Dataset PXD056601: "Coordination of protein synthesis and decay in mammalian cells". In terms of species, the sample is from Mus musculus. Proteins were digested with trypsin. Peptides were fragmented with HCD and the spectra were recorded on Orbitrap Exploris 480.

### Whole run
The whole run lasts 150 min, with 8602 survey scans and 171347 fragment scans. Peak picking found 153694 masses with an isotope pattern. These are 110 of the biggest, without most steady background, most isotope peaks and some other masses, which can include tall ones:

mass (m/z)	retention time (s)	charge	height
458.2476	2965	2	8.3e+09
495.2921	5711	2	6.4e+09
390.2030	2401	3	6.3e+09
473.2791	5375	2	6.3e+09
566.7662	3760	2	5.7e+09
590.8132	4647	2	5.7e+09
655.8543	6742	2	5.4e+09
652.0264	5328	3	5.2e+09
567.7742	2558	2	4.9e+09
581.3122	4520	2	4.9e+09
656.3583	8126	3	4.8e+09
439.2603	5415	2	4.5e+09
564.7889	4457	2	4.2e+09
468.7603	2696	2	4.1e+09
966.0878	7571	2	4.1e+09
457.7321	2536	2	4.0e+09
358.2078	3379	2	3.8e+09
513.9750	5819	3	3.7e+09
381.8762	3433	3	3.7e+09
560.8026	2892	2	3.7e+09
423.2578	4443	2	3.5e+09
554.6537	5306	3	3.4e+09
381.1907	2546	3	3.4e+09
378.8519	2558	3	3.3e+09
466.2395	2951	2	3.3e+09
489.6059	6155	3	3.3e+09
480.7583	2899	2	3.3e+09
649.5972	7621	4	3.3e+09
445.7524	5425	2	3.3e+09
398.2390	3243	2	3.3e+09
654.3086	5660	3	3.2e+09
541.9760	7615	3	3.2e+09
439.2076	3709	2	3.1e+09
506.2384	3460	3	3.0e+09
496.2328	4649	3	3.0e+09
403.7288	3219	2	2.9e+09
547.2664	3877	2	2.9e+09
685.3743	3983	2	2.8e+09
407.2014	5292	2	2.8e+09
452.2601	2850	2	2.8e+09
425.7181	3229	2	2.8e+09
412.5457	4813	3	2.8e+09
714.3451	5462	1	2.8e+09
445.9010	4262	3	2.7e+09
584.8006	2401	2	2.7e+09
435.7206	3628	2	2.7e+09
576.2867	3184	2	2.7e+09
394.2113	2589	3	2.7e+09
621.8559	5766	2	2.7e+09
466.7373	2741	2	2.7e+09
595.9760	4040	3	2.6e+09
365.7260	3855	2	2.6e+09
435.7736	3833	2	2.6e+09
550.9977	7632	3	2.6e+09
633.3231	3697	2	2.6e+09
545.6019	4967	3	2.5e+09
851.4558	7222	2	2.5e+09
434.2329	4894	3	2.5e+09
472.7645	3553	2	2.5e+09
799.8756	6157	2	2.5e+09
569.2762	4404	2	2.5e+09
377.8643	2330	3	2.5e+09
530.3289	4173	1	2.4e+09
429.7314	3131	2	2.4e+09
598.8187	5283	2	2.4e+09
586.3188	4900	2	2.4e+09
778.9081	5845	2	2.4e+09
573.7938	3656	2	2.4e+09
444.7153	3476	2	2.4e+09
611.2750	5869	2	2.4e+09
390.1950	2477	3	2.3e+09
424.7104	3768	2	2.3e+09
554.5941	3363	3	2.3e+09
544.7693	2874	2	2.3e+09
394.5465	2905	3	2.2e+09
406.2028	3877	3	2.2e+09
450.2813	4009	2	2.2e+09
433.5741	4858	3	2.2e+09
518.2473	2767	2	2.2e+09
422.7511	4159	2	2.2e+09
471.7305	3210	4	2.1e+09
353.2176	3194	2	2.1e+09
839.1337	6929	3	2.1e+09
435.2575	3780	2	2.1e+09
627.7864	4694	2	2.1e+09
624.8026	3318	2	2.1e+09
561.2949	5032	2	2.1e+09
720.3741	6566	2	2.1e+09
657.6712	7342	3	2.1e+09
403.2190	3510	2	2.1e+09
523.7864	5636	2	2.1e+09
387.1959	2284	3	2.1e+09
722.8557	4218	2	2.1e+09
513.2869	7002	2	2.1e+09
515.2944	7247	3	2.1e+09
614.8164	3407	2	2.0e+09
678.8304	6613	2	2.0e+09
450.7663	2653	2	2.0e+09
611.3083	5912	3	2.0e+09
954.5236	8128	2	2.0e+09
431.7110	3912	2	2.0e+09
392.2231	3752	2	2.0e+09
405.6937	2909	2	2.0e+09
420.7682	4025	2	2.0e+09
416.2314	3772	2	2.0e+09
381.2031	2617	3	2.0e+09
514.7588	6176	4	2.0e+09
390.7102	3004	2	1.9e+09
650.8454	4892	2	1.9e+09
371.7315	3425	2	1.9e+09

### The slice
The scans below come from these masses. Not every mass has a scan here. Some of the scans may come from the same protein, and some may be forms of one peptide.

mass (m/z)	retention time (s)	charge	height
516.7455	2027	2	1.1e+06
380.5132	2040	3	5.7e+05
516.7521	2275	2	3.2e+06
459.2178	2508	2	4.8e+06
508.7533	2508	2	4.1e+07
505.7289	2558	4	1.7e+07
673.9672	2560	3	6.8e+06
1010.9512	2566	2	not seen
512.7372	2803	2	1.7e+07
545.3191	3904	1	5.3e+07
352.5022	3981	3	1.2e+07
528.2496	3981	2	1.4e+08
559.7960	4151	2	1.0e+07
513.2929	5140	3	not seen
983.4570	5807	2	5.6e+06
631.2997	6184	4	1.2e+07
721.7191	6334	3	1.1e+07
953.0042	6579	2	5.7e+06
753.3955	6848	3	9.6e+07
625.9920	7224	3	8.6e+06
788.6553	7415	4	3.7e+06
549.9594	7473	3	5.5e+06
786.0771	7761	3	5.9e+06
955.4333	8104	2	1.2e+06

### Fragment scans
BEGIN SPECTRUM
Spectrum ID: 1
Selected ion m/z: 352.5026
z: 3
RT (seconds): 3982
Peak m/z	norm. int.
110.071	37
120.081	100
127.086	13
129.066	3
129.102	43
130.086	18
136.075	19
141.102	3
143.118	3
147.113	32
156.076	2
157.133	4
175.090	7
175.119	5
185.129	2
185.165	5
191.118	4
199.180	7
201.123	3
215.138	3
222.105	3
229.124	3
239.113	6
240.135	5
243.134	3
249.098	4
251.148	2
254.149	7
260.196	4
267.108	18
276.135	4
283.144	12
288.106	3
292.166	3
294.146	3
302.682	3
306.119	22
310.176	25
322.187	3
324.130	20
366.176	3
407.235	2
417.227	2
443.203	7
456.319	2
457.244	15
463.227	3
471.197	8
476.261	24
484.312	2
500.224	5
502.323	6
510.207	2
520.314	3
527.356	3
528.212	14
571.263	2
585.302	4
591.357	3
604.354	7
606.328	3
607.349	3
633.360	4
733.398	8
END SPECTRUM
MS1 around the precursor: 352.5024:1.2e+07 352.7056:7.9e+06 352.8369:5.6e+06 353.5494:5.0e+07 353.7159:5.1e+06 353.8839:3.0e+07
Peak labels: immonium F (120.08), y1-H2O (129.10), immonium H (110.07), y1 (147.11), y2 (310.18), b3-H2O (306.12), b3 (324.13), immonium Y (136.08), y1-NH3 (130.09), b2 (267.11), y3 (457.24), b4 (471.20), a4 (443.20), a2 (239.11), y5 (585.30), b2-H2O (249.10), internal-FGA (276.14), y2-H2O (292.17), internal-GA (129.07), y3²⁺ (229.12), b5-H2O (510.21)
ID: HEGFGAFYK
Posterior probability: 0.99

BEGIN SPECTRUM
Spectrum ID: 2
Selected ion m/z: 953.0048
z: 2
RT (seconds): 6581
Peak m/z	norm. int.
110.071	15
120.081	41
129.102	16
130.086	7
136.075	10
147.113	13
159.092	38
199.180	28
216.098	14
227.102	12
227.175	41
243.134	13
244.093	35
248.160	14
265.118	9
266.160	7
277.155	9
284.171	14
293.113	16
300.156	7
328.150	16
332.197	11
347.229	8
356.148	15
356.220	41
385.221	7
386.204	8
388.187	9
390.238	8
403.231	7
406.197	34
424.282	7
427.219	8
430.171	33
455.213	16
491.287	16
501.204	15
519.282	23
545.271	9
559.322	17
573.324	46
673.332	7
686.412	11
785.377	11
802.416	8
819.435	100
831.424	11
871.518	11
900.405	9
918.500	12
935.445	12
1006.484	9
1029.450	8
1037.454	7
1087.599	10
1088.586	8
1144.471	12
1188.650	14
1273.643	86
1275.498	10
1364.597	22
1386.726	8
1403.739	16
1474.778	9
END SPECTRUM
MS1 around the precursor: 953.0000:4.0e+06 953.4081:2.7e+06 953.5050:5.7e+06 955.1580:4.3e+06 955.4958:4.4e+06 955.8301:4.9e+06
Peak labels: y7 (819.44), y11 (1273.64), b2 (227.18), b3 (356.22), internal-LEY (406.20), a2 (199.18), b4 (519.28), y5 (559.32), y1-H2O (129.10), a4 (491.29), internal-PEEV (455.21), internal-PEE (356.15), y1 (147.11), y8 (918.50), immonium Y (136.08), internal-PYGVQ (545.27), internal-LEY-H2O (388.19), y12 (1386.73), y3-NH3 (386.20), y7-NH3 (802.42), y3 (403.23), internal-PYGVQQ (673.33), y1-NH3 (130.09), y3-H2O (385.22)
ID: LLEYLPEEVPYGVQQK
Posterior probability: 0.99

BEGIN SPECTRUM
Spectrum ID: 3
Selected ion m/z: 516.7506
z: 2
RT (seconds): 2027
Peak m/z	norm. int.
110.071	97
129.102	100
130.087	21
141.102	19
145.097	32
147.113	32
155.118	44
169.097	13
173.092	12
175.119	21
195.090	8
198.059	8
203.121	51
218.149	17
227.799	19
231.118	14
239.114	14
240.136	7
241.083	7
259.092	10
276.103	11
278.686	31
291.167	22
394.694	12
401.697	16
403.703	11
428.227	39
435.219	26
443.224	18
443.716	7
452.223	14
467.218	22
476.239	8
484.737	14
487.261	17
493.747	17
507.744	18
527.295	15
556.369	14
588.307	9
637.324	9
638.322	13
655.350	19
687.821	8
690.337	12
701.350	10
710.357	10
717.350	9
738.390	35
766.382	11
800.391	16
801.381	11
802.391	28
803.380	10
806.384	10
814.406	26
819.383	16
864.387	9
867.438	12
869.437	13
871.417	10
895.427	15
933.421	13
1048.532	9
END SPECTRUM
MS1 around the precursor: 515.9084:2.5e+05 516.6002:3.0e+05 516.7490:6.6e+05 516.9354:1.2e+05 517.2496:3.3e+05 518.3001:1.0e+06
Peak labels: y1-H2O (129.10), immonium H (110.07), a2 (203.12), y4 (428.23), y7-CH4SO (738.39), y1 (147.11), y7 (802.39), y8-CH4SO²⁺ (435.22), y8²⁺ (467.22), y3 (291.17), y1-NH3 (130.09), y6 (655.35), precursor-H2O²⁺ (507.74), y7²⁺ (401.70), y5 (527.30), b2 (231.12), y6-NH3 (638.32), y8 (933.42), y8-CH4SO (869.44)
ID: VMM[Oxidation]QVHGSK
Posterior probability: 0.99

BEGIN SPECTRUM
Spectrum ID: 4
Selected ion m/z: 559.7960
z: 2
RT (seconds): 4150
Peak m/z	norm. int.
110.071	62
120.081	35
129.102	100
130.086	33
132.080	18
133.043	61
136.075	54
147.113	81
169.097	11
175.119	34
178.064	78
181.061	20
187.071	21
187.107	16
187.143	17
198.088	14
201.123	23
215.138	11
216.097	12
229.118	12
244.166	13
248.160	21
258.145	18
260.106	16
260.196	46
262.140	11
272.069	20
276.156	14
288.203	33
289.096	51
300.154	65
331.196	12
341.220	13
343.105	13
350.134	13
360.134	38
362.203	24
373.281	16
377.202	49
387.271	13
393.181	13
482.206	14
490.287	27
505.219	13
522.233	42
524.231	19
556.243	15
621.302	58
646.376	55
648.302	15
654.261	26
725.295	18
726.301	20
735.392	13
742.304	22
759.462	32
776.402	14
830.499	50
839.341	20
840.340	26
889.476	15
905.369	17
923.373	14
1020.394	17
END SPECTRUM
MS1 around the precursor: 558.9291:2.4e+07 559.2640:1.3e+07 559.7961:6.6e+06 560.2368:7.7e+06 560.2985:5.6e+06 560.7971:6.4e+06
Peak labels: y1-H2O (129.10), y1 (147.11), a1 (133.04), y6 (646.38), b2 (289.10), y8 (830.50), y3 (377.20), b3 (360.13), y1-NH3 (130.09), y7 (759.46), y4 (490.29), b2-NH3 (272.07), y2-H2O (258.15), y2 (276.16), internal-ALGV (341.22), b3-NH3 (343.11)
ID: C[Carbamidomethyl]QALGVITEK
Posterior probability: 0.99
Likely co-fragmented peptide: VDYGEYMDK [z=2] - y2 (262.14), y3 (393.18), y4 (556.24), y6 (742.30), y7 (905.37), y8 (1020.39)

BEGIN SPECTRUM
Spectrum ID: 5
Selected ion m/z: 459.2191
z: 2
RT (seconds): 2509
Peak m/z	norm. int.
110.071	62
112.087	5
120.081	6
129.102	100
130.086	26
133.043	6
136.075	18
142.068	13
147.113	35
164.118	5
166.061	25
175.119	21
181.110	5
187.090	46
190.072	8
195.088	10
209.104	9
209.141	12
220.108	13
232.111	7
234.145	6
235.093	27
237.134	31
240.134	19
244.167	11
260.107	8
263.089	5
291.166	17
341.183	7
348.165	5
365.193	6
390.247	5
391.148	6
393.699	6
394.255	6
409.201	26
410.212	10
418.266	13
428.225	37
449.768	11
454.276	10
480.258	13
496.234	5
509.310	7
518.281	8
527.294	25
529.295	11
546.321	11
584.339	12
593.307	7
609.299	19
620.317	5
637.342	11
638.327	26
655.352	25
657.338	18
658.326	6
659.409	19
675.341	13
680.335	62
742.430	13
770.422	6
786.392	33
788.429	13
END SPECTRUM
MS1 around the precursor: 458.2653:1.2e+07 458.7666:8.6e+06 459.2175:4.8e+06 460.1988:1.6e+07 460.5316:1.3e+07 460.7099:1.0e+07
Relative to scan 3, this peptide measures about 115.06 Da lighter. Shared peaks include scan 3's y1, y3, y4, y5 and y6.
Peak labels: y1-H2O (129.10), immonium H (110.07), y4 (428.23), y1 (147.11), y7 (786.39), a2 (235.09), y6-NH3 (638.33), y1-NH3 (130.09), y5 (527.29), y6 (655.35), y3 (291.17), y6-H2O (637.34), y4-H2O (410.21), internal-QVH (365.19), b3 (391.15), y2 (234.15), y7²⁺ (393.70), internal-MQVH (496.23), b2 (263.09)
ID: MMQVHGSK
Posterior probability: 0.99

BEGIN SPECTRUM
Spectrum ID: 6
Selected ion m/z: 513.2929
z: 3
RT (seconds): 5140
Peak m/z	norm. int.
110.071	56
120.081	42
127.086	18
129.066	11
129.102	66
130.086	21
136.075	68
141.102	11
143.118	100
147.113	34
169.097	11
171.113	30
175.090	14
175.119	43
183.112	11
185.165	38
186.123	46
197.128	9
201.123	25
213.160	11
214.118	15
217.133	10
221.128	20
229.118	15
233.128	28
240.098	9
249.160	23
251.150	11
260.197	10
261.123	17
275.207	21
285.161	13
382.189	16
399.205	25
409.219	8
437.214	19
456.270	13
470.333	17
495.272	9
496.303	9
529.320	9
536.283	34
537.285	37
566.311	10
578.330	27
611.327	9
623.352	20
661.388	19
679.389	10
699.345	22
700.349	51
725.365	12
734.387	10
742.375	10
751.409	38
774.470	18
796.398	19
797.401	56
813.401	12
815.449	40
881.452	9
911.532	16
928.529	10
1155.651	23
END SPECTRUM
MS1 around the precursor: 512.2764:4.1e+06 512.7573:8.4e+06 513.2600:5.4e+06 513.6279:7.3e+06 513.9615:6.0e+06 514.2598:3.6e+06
Peak labels: none made
ID: none found

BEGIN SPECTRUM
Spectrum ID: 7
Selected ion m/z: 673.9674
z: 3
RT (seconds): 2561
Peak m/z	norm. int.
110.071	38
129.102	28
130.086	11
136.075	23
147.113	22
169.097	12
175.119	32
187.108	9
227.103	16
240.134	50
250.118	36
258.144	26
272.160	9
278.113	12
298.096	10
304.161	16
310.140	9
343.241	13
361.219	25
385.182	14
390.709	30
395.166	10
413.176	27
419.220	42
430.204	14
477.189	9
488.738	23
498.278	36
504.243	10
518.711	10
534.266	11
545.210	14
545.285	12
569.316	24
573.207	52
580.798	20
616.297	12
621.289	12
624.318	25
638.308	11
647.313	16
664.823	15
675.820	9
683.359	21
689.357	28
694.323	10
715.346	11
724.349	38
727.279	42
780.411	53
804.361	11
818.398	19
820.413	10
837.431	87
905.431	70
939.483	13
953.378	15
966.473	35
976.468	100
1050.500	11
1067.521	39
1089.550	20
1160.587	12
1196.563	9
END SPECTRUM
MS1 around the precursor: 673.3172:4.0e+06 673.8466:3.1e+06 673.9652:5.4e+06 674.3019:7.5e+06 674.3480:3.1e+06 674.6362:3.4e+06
Peak labels: y8 (837.43), y7 (780.41), b5 (573.21), b7 (727.28), y8²⁺ (419.22), y10 (1067.52), immonium H (110.07), y14²⁺ (724.35), y4 (498.28), y9 (966.47), y1 (175.12), y7²⁺ (390.71), b4 (413.18), y3 (361.22), y5 (569.32), y6 (683.36), internal-PE (227.10), y12²⁺ (647.31), b9 (953.38), a5 (545.21), a4 (385.18), y15²⁺ (804.36), y12-H2O²⁺ (638.31), y10-NH3 (1050.50), y10²⁺ (534.27), y14-H2O²⁺ (715.35), internal-HC[Carbamidomethyl] (298.10), b10-H2O²⁺ (518.71), y8-NH3 (820.41), b4-H2O (395.17), y11 (1196.56), b9²⁺ (477.19), y13²⁺ (675.82)
ID: SSTHC[Carbamidomethyl]PGPETEGPNAHSVR
Posterior probability: 0.99
Likely co-fragmented peptide: VSAIASEGKAEER [z=2] - b2 (187.11), b3 (258.14), y2 (304.16), y4 (504.24), y6 (689.36), y7 (818.40), y8 (905.43), y9 (976.47), y10 (1089.55), y11 (1160.59)

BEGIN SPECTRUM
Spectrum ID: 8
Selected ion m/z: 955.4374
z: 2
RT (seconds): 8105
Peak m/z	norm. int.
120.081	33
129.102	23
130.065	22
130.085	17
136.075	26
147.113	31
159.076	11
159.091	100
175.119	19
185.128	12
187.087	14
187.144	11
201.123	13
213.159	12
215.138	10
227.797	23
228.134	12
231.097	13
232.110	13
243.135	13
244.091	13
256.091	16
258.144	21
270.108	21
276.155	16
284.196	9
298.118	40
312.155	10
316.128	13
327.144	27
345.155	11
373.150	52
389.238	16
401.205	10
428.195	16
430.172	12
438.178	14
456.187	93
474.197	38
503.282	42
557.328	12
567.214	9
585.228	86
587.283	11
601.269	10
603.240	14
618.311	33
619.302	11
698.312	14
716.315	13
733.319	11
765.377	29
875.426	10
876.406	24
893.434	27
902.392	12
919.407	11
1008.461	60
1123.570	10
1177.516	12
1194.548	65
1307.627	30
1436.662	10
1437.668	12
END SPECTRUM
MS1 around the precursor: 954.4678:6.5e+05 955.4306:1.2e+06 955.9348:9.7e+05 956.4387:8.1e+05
Peak labels: immonium W (159.09), b4-H2O (456.19), b5-H2O (585.23), y9 (1194.55), y8 (1008.46), b3 (373.15), y4 (503.28), b2-H2O (298.12), b4 (474.20), immonium F (120.08), y5 (618.31), y1 (147.11), y10 (1307.63), y6 (765.38), y7 (893.43), y7-NH3 (876.41), y1-H2O (129.10), y2-H2O (258.14), y1-NH3 (130.09), y3 (389.24), y2 (276.16), b5 (603.24), b6-H2O (698.31), b2 (316.13), internal-TE (231.10), internal-DQ (244.09), internal-EL (243.14), y11+i (1437.67), internal-WDQ (430.17), internal-NL (228.13), y9-NH3 (1177.52), internal-GT (159.08), a3 (345.16), y11 (1436.66), internal-GTEL (401.21), y7-H2O (875.43), internal-EL-CO (215.14)
ID: [Acetyl]-SWGTELWDQFDNLEK
Posterior probability: 0.99

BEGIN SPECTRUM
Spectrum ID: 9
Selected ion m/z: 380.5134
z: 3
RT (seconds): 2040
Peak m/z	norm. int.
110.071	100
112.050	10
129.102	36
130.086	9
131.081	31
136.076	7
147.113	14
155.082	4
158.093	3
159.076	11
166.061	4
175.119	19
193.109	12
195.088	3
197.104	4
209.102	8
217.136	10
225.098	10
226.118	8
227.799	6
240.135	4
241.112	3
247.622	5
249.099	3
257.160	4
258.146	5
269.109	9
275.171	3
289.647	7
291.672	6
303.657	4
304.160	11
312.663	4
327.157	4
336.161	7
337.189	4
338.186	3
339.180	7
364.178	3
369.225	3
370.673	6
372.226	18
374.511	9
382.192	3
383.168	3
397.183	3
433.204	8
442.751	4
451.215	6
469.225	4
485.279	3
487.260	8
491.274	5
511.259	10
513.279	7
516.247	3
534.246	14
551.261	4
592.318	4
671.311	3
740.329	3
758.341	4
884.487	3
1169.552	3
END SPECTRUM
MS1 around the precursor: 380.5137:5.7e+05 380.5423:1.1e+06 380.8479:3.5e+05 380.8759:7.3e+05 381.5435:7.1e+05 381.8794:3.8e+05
Peak labels: immonium H (110.07), y1 (175.12), y4 (534.25), y2 (304.16), internal-SH (225.10), precursor-H2O³⁺ (374.51), b2 (269.11), y3 (433.20), y5²⁺ (336.16), b4-H2O (451.22), y6-H2O²⁺ (370.67), y5-H2O²⁺ (327.16), b4 (469.23), internal-SH-CO (197.10), y6 (758.34), b3-H2O (364.18), b3 (382.19), y6-H2O (740.33), y1-NH3 (158.09), y4-H2O (516.25), y5 (671.31), a2 (241.11)
ID: HMLSHTEER
Posterior probability: 0.99

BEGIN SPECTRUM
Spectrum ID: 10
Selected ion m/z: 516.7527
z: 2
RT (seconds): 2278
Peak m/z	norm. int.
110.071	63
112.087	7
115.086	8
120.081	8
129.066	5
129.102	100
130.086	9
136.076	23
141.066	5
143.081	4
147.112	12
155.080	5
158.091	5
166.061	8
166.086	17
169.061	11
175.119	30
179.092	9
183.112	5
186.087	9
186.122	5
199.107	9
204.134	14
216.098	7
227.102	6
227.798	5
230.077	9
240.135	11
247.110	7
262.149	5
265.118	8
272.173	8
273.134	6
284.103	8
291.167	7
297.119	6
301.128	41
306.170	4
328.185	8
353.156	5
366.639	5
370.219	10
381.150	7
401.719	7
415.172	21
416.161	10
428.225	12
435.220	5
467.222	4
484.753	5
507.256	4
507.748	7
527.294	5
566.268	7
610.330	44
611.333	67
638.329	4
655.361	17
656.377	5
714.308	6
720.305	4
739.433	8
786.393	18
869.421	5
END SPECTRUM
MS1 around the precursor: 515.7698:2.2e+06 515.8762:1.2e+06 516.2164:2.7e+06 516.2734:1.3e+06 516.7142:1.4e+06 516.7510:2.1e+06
The same precursor as scan 3, but 4 min later. A modification may sit on another residue here, which would move the fragments between the two sites. Shared peaks include that scan's y1, y3, y4, y5, y6 and y8²⁺.
Peak labels: y1-H2O (129.10), immonium H (110.07), y7 (786.39), y6 (655.36), y4 (428.23), y1 (147.11), y1-NH3 (130.09), y6²⁺ (328.19), b2 (247.11), precursor-H2O²⁺ (507.75), y3 (291.17), y5 (527.29), y8-CH4SO²⁺ (435.22), b2-CH4SO (183.11), precursor-CH4SO²⁺ (484.75), y6-NH3 (638.33), y8²⁺ (467.22)
ID: VM[Oxidation]MQVHGSK
Posterior probability: 0.98

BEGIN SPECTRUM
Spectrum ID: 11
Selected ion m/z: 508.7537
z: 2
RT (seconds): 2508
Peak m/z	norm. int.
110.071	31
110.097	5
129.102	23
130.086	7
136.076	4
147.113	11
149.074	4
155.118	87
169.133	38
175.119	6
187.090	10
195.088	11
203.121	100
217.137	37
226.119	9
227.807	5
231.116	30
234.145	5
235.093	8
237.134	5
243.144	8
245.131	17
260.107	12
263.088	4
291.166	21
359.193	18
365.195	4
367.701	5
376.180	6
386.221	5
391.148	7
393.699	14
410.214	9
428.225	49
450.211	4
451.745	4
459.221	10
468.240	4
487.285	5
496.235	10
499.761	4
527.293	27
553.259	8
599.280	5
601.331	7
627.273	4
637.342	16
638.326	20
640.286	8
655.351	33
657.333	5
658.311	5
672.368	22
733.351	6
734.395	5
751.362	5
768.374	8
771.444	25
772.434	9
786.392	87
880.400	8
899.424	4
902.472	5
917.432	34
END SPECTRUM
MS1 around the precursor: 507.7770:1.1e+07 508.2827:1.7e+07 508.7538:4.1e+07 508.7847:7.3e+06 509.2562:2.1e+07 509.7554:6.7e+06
Compared with scan 3, the neutral mass is about 15.99 Da lighter. Shared peaks include that scan's b2, y1, y3, y4, y5 and y6. Moved by the same mass, divided by the ion's charge: scan 3's y7 to 786.39, y7²⁺ to 393.70, y8 to 917.43, y8²⁺ to 459.22.
Peak labels: a2 (203.12), y7 (786.39), y4 (428.23), y8 (917.43), y6 (655.35), immonium H (110.07), b2 (231.12), y5 (527.29), y1-H2O (129.10), y3 (291.17), y6-NH3 (638.33), y6-H2O (637.34), y7²⁺ (393.70), internal-MQ (260.11), y1 (147.11), internal-HG (195.09), internal-MQVH (496.24), y8²⁺ (459.22), y4-H2O (410.21), internal-MM-CO (235.09), internal-MMQ (391.15), y1-NH3 (130.09), internal-VH (237.13), y2 (234.15), y8-H2O²⁺ (450.21), y8-H2O (899.42), internal-QVH (365.20), internal-MM (263.09)
ID: VMMQVHGSK
Posterior probability: 0.99

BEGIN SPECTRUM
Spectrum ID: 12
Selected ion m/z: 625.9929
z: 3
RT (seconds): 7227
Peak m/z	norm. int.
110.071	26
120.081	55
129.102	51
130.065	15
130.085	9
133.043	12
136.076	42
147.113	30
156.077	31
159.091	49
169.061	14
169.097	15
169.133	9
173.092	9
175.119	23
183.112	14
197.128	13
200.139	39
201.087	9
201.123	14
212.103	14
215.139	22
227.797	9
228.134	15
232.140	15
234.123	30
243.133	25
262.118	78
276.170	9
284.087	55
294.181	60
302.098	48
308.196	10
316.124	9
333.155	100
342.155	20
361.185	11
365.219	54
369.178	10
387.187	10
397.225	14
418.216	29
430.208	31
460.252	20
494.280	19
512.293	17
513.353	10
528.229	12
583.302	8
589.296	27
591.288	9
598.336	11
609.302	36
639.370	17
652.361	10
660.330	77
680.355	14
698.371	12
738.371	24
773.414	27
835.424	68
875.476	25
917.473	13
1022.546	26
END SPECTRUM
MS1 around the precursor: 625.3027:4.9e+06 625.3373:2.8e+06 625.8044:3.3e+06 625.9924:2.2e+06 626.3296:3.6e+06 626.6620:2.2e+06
Peak labels: y6 (660.33), immonium F (120.08), immonium W (159.09), y7 (773.41), y5 (589.30), b2 (243.13), y1 (175.12), a2 (215.14), y4 (460.25), y2 (232.14), b8 (917.47), y3 (361.19)
ID: LEAQKFEAWLAEVEGR
Posterior probability: 0.99

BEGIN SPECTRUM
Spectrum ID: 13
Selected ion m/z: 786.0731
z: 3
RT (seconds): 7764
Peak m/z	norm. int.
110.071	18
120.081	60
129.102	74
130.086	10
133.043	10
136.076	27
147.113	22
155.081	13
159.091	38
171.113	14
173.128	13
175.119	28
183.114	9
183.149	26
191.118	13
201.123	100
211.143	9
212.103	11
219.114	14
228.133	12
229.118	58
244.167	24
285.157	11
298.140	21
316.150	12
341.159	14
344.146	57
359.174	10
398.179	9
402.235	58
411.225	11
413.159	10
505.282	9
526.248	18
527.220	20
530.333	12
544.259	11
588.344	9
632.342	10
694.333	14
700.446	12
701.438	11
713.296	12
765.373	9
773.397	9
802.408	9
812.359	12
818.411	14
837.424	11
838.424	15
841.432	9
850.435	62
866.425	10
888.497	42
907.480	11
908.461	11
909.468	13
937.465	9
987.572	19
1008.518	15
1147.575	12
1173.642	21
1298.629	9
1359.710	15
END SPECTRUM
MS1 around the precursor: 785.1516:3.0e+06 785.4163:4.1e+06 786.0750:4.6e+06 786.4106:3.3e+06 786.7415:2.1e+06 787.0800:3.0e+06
Peak labels: a2 (201.12), y1-H2O (129.10), y16²⁺ (850.44), y4 (402.24), b2 (229.12), b3 (344.15), y9 (888.50), immonium W (159.09), internal-LP-CO (183.15), y1 (147.11), y11 (1173.64), y10 (987.57), b5-H2O (526.25), y13 (1359.71), internal-GL (171.11), internal-PGW (341.16), internal-PG (155.08), y5 (530.33), a3 (316.15), b5 (544.26), internal-GMGL (359.17), y1-NH3 (130.09), internal-PGWG (398.18), y16-H2O²⁺ (841.43), y14²⁺ (773.40), internal-LP (211.14)
ID: DLDLSLPGWGEWVGMGLKPSAK
Posterior probability: 0.99

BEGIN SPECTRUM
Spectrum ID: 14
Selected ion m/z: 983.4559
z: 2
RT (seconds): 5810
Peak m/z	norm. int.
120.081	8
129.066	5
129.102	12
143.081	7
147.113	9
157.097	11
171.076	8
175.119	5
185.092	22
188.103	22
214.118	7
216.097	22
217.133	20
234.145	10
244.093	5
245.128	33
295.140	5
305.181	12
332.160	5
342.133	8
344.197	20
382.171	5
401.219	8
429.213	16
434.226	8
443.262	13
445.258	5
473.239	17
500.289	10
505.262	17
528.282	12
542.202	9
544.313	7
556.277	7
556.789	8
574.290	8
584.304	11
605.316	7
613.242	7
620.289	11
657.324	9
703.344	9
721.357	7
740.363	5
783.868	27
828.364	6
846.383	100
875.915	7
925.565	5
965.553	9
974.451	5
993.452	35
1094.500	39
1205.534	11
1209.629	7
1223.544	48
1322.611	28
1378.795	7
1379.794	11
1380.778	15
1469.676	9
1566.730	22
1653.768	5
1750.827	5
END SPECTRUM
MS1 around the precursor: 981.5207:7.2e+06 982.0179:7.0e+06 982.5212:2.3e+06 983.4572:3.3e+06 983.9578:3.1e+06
Peak labels: y8 (846.38), y11 (1223.54), y10 (1094.50), y9 (993.45), internal-PF (245.13), y12 (1322.61), y14²⁺ (783.87), a2 (188.10), y14 (1566.73), b2 (216.10), internal-PS (185.09), internal-PFV (344.20), internal-PF-CO (217.13), y5 (505.26), internal-PFVE (473.24), internal-PSPF (429.21), y3 (305.18), internal-PSPFV (528.28), y1-H2O (129.10), internal-PS-CO (157.10), y11-H2O (1205.53), y6 (620.29), y2 (234.15), y1 (147.11), y13 (1469.68), internal-PSPFVE (657.32), internal-PFVET (574.29), y4 (434.23), immonium F (120.08), internal-PFVETF (721.36), y16²⁺ (875.92), internal-PEDAEA (613.24), precursor-H2O²⁺ (974.45), y15 (1653.77), internal-SPF (332.16), b4-H2O (382.17), b3-H2O (295.14), y16 (1750.83)
ID: NTPSPFVETFPEDAEASK
Posterior probability: 0.99

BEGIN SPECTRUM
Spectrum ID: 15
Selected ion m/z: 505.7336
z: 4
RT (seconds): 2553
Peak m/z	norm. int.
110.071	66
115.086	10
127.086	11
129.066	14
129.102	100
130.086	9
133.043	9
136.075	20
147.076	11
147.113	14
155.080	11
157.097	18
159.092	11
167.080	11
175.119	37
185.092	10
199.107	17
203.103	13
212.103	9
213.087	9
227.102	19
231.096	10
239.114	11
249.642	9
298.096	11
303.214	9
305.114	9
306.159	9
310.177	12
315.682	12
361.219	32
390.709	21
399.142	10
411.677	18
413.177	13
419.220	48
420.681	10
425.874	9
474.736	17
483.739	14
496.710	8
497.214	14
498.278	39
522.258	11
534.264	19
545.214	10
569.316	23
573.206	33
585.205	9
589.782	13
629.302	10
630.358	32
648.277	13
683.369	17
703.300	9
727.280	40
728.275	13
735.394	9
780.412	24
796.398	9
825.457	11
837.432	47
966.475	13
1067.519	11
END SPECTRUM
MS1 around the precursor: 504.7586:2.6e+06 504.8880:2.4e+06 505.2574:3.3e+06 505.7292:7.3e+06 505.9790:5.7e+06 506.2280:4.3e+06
The same neutral mass as scan 7, in a different charge state and at about the same time. The peaks in common include that scan's y5, y7, y7²⁺, y8, y8²⁺, y9, y10 and y10²⁺.
Peak labels: immonium H (110.07), y8²⁺ (419.22), y8 (837.43), b7 (727.28), y4 (498.28), y1 (175.12), b5 (573.21), y3 (361.22), y7 (780.41), y5 (569.32), y7²⁺ (390.71), y10²⁺ (534.26), internal-PE (227.10), internal-PE-CO (199.11), y9-H2O²⁺ (474.74), y9²⁺ (483.74), y11-H2O²⁺ (589.78), y9 (966.48), internal-ET-CO (203.10), b4 (413.18), internal-TH (239.11), a2 (147.08), internal-PG (155.08), internal-PG-CO (127.09), internal-HC[Carbamidomethyl] (298.10), y10 (1067.52), a5 (545.21), internal-ET (231.10), internal-THC[Carbamidomethyl] (399.14), internal-PN (212.10), immonium C(cam) (133.04), y4²⁺ (249.64), internal-ET-H2O (213.09)
ID: SSTHC[Carbamidomethyl]PGPETEGPNAHSVR
Posterior probability: 0.90

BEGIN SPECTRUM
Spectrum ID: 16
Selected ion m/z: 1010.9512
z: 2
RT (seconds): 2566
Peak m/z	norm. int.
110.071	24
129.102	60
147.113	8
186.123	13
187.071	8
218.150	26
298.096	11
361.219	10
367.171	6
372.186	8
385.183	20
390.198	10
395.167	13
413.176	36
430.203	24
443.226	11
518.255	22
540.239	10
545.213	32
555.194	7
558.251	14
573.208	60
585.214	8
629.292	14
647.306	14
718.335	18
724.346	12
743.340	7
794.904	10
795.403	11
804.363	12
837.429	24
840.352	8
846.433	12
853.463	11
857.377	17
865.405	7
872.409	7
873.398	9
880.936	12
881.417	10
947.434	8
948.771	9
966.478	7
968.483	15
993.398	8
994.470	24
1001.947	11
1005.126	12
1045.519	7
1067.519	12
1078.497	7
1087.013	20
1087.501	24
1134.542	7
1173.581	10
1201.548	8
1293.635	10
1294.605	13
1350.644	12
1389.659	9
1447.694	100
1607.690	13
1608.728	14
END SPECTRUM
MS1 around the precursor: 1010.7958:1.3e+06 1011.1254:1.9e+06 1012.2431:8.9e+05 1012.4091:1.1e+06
Peak labels: y14 (1447.69), b5 (573.21), b4 (413.18), a5 (545.21), y8 (837.43), immonium H (110.07), a4 (385.18), y12²⁺ (647.31), b4-H2O (395.17), y14²⁺ (724.35), y13 (1350.64), y15²⁺ (804.36), y10 (1067.52), precursor-NH3²⁺ (1001.95), y12 (1293.64), y3 (361.22), b5-H2O (555.19), y9 (966.48)
ID: SSTHC[Carbamidomethyl]PGPETEGPNAHSVR as its M+1 isotope
Posterior probability: 0.90

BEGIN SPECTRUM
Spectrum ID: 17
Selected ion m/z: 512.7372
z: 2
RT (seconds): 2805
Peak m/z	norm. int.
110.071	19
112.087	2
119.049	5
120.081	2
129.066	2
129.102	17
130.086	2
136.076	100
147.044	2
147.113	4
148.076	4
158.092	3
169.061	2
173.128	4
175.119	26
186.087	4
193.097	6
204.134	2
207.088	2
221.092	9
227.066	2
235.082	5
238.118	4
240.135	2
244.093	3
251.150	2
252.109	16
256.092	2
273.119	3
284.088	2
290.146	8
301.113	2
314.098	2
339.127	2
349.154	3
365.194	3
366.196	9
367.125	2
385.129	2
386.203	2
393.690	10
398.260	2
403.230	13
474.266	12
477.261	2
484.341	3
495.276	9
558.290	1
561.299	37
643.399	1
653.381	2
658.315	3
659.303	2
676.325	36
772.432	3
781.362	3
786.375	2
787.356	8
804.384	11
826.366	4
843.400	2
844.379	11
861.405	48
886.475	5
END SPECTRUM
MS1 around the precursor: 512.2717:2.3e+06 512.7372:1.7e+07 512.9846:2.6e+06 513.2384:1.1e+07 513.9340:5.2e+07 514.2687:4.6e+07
Peak labels: immonium Y (136.08), y8 (861.41), y5 (561.30), y6 (676.33), y1 (175.12), y3 (403.23), y4 (474.27), y8-NH3 (844.38), y7 (804.38), y7-H2O²⁺ (393.69), b2 (221.09), y2 (290.15), y7-NH3 (787.36), a2 (193.10), internal-GQ (186.09), y1-NH3 (158.09), b3 (349.15), y6-H2O (658.32), y2-NH3 (273.12), internal-QD (244.09), y3-NH3 (386.20), y8-H2O (843.40), y7-H2O (786.38), y6-NH3 (659.30), internal-GQD (301.11), immonium R-NH3 (112.09)
ID: YGQDSALDR
Posterior probability: 0.99

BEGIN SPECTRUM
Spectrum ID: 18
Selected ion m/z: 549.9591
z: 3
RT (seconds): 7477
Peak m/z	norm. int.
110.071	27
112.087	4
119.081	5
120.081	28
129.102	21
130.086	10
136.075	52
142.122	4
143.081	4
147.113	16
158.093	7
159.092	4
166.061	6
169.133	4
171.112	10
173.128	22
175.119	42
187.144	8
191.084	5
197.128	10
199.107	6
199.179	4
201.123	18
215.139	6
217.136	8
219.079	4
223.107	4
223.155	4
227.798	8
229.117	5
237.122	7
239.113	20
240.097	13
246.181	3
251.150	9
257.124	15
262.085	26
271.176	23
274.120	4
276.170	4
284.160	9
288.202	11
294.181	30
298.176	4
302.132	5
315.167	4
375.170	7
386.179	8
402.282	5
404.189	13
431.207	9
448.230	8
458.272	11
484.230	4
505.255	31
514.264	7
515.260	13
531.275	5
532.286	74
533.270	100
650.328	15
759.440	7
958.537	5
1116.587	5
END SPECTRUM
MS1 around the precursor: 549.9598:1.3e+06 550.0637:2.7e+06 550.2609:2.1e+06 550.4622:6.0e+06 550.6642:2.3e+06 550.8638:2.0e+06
Peak labels: a2 (173.13), y1-H2O (129.10), b2 (201.12), y1 (147.11), y1-NH3 (130.09), b5-H2O (514.26), y6 (759.44), y9 (1116.59), y3 (402.28), immonium R-NH3 (112.09), y5-NH3²⁺ (315.17)
ID: SLSMLDEILEDVRK
Posterior probability: 0.70

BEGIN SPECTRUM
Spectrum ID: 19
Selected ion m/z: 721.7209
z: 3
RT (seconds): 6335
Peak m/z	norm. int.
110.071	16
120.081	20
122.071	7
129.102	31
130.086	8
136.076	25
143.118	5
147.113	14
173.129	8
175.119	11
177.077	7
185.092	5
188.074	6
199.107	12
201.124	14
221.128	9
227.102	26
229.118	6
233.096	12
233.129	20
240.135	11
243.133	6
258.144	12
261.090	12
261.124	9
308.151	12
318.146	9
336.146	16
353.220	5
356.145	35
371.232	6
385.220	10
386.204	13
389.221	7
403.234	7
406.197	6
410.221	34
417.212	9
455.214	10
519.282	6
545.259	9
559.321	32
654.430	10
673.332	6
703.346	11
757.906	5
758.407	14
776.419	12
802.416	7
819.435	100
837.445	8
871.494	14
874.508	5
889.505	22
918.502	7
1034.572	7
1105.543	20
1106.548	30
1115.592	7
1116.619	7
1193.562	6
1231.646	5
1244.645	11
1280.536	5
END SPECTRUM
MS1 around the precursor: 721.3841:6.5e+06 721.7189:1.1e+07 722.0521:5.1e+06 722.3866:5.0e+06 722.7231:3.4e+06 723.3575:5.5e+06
Peak labels: y7 (819.44), internal-PEE (356.15), y7²⁺ (410.22), y5 (559.32), y1-H2O (129.10), internal-PE (227.10), immonium Y (136.08), b7 (889.51), internal-PY-CO (233.13), y1 (147.11), b6-H2O (758.41), b7-H2O (871.49), internal-EV-CO (201.12), y3-NH3 (386.20), b2 (258.14), b6 (776.42), internal-PE-CO (199.11), b10 (1244.65), b2-H2O (240.14), internal-PEEV (455.21), y3-H2O (385.22), internal-PY (261.12), internal-PYG (318.15), internal-VPYG (417.21), y1-NH3 (130.09), b13²⁺ (802.42), b9 (1115.59), y8 (918.50), y3 (403.23), internal-PYGVQQ (673.33), b3 (371.23), internal-LLEY (519.28), internal-LE (243.13), internal-EV (229.12), internal-LEY (406.20), b3-H2O (353.22)
ID: EKLLEYLPEEVPYGVQQK as its M+1 isotope
Posterior probability: 0.99

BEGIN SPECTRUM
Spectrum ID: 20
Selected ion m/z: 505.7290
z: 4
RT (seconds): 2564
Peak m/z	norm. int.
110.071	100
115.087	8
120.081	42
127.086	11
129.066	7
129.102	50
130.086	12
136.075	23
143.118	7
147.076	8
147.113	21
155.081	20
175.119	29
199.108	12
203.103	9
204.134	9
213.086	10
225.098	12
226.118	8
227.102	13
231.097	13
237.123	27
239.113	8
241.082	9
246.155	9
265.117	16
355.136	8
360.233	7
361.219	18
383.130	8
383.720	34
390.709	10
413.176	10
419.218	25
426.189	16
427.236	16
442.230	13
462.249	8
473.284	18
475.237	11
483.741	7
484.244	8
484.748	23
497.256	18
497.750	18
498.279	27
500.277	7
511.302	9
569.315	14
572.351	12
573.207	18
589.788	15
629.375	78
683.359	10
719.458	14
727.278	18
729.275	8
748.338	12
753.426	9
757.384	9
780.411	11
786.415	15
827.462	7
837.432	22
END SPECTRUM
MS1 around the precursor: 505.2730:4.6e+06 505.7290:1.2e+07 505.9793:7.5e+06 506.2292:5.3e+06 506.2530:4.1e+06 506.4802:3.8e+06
The same neutral mass as scan 7, at another charge and at about the same time. Shared peaks include scan 7's y3, y4, y5, y6, y7, y7²⁺, y8 and y8²⁺.
Peak labels: immonium H (110.07), y1 (175.12), y4 (498.28), y8²⁺ (419.22), y8 (837.43), y3 (361.22), b5 (573.21), b7 (727.28), y5 (569.32), y7 (780.41), y7²⁺ (390.71), y6 (683.36), b4 (413.18), b7-H2O²⁺ (355.14), a2 (147.08), y9²⁺+i (484.24), y9²⁺ (483.74)
ID: SSTHC[Carbamidomethyl]PGPETEGPNAHSVR
Posterior probability: 0.99

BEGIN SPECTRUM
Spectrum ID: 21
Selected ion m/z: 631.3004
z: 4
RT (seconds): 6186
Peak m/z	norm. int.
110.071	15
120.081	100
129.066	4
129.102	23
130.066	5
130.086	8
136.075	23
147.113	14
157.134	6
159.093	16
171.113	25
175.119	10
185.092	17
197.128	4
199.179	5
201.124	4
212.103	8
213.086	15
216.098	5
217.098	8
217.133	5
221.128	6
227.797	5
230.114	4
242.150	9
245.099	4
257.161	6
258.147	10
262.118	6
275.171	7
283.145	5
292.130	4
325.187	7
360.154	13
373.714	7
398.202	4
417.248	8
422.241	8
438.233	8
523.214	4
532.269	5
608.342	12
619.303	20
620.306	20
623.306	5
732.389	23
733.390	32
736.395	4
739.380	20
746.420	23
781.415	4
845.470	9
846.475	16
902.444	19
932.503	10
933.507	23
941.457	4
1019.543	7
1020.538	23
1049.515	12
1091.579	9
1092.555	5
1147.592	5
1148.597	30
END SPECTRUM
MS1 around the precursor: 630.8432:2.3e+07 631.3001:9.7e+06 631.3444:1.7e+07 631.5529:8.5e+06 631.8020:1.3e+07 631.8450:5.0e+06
Peak labels: immonium F (120.08), immonium Y (136.08), y1-H2O (129.10), y6 (746.42), immonium W (159.09), immonium H (110.07), y1 (147.11), y2-NH3 (258.15), y3 (422.24), y1-NH3 (130.09), y5²⁺ (325.19), y2 (275.17), y6²⁺ (373.71), y2-H2O (257.16), b2 (262.12)
ID: FNQEQWEYYHTHIPNIFQK
Posterior probability: 0.90
Likely co-fragmented peptide: IGASSLLSDIER [z=2] - b2 (171.11), y1 (175.12), b3 (242.15), y3 (417.25), y4 (532.27), y5 (619.30), y6 (732.39), y7 (845.47), y8 (932.50), y9 (1019.54), y11 (1147.59)

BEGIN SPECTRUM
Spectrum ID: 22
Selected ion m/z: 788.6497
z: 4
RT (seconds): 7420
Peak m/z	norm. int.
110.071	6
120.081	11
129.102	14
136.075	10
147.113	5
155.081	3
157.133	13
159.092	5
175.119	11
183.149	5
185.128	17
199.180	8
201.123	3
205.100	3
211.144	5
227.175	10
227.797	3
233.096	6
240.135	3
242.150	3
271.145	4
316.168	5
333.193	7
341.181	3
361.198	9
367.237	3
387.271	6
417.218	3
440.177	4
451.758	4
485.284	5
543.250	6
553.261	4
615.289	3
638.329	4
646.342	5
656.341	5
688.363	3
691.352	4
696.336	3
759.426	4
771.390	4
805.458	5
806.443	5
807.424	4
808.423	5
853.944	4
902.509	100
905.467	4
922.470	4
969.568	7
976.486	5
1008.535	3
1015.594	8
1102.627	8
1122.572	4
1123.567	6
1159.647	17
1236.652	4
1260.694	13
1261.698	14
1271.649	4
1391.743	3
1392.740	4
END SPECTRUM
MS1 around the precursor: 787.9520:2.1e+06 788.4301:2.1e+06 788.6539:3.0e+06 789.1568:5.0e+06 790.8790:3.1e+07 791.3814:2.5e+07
Peak labels: y1-H2O (129.10), immonium F (120.08), y2 (333.19), immonium H (110.07), immonium W (159.09), y1 (147.11), y2-NH3 (316.17), y10 (1271.65), b5-H2O (553.26), b16²⁺ (905.47), b4-H2O (440.18), y15²⁺ (853.94), y5 (696.34)
ID: Q[Deamidated]AEQLIFPMEKEPPAVAPIEHVFTDWK
Posterior probability: 0.20
Lower-ranked matches: QAEQLIFPMEKEPPAVAPIEHVFTDWK as its M+1 isotope (prob. 0.20); QAEQ[Deamidated]LIFPMEKEPPAVAPIEHVFTDWK (prob. 0.15)

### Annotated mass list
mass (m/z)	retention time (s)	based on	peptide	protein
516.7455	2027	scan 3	VMM[Oxidation]QVHGSK	Slc25a24
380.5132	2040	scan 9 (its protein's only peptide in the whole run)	HMLSHTEER	Mecom (rests on one peptide)
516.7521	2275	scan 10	VM[Oxidation]MQVHGSK	Slc25a24
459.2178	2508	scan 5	MMQVHGSK	Slc25a24
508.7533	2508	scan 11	VMMQVHGSK	Slc25a24
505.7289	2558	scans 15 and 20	SSTHC[Carbamidomethyl]PGPETEGPNAHSVR	Eral1
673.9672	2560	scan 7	SSTHC[Carbamidomethyl]PGPETEGPNAHSVR	Eral1
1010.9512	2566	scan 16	SSTHC[Carbamidomethyl]PGPETEGPNAHSVR as its M+1 isotope	Eral1
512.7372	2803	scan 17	YGQDSALDR	Eral1
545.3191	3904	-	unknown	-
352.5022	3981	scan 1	HEGFGAFYK	Slc25a24
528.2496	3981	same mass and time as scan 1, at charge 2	HEGFGAFYK	Slc25a24
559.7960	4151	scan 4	C[Carbamidomethyl]QALGVITEK	Eral1
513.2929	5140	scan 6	unknown	-
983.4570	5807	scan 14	NTPSPFVETFPEDAEASK	Gclc
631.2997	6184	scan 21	FNQEQWEYYHTHIPNIFQK	Fnbp1
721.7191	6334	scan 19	EKLLEYLPEEVPYGVQQK as its M+1 isotope	Eral1
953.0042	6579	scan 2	LLEYLPEEVPYGVQQK	Eral1
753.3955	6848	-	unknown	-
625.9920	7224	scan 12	LEAQKFEAWLAEVEGR	Fnbp1
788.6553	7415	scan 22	Q[Deamidated]AEQLIFPMEKEPPAVAPIEHVFTDWK (only a guess)	Utp14b, if the peptide is right
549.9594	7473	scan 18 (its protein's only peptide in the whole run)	SLSMLDEILEDVRK (uncertain)	Tmco3, if the peptide is right (rests on one peptide)
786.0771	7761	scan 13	DLDLSLPGWGEWVGMGLKPSAK	Utp14b
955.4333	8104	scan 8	[Acetyl]-SWGTELWDQFDNLEK	Fnbp1

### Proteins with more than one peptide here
- Scans 1, 3, 5, 10 and 11: 3 peptides of Mitochondrial adenyl nucleotide antiporter SLC25A24 (Slc25a24, Q8BMD8). These scans cover residues 220-228 and 335-343 of its 475 residues.
- Scans 2, 4, 7, 15, 16, 17, 19 and 20: 5 peptides of GTPase Era, mitochondrial (Eral1, Q9CZU4). These scans cover residues 64-72, 150-159, 274-292 and 354-371 of its 437 residues.
- Scans 8, 12 and 21: 3 peptides of Formin-binding protein 1 (Fnbp1, Q80TY0). These scans cover residues 2-16, 197-215 and 469-484 of its 616 residues.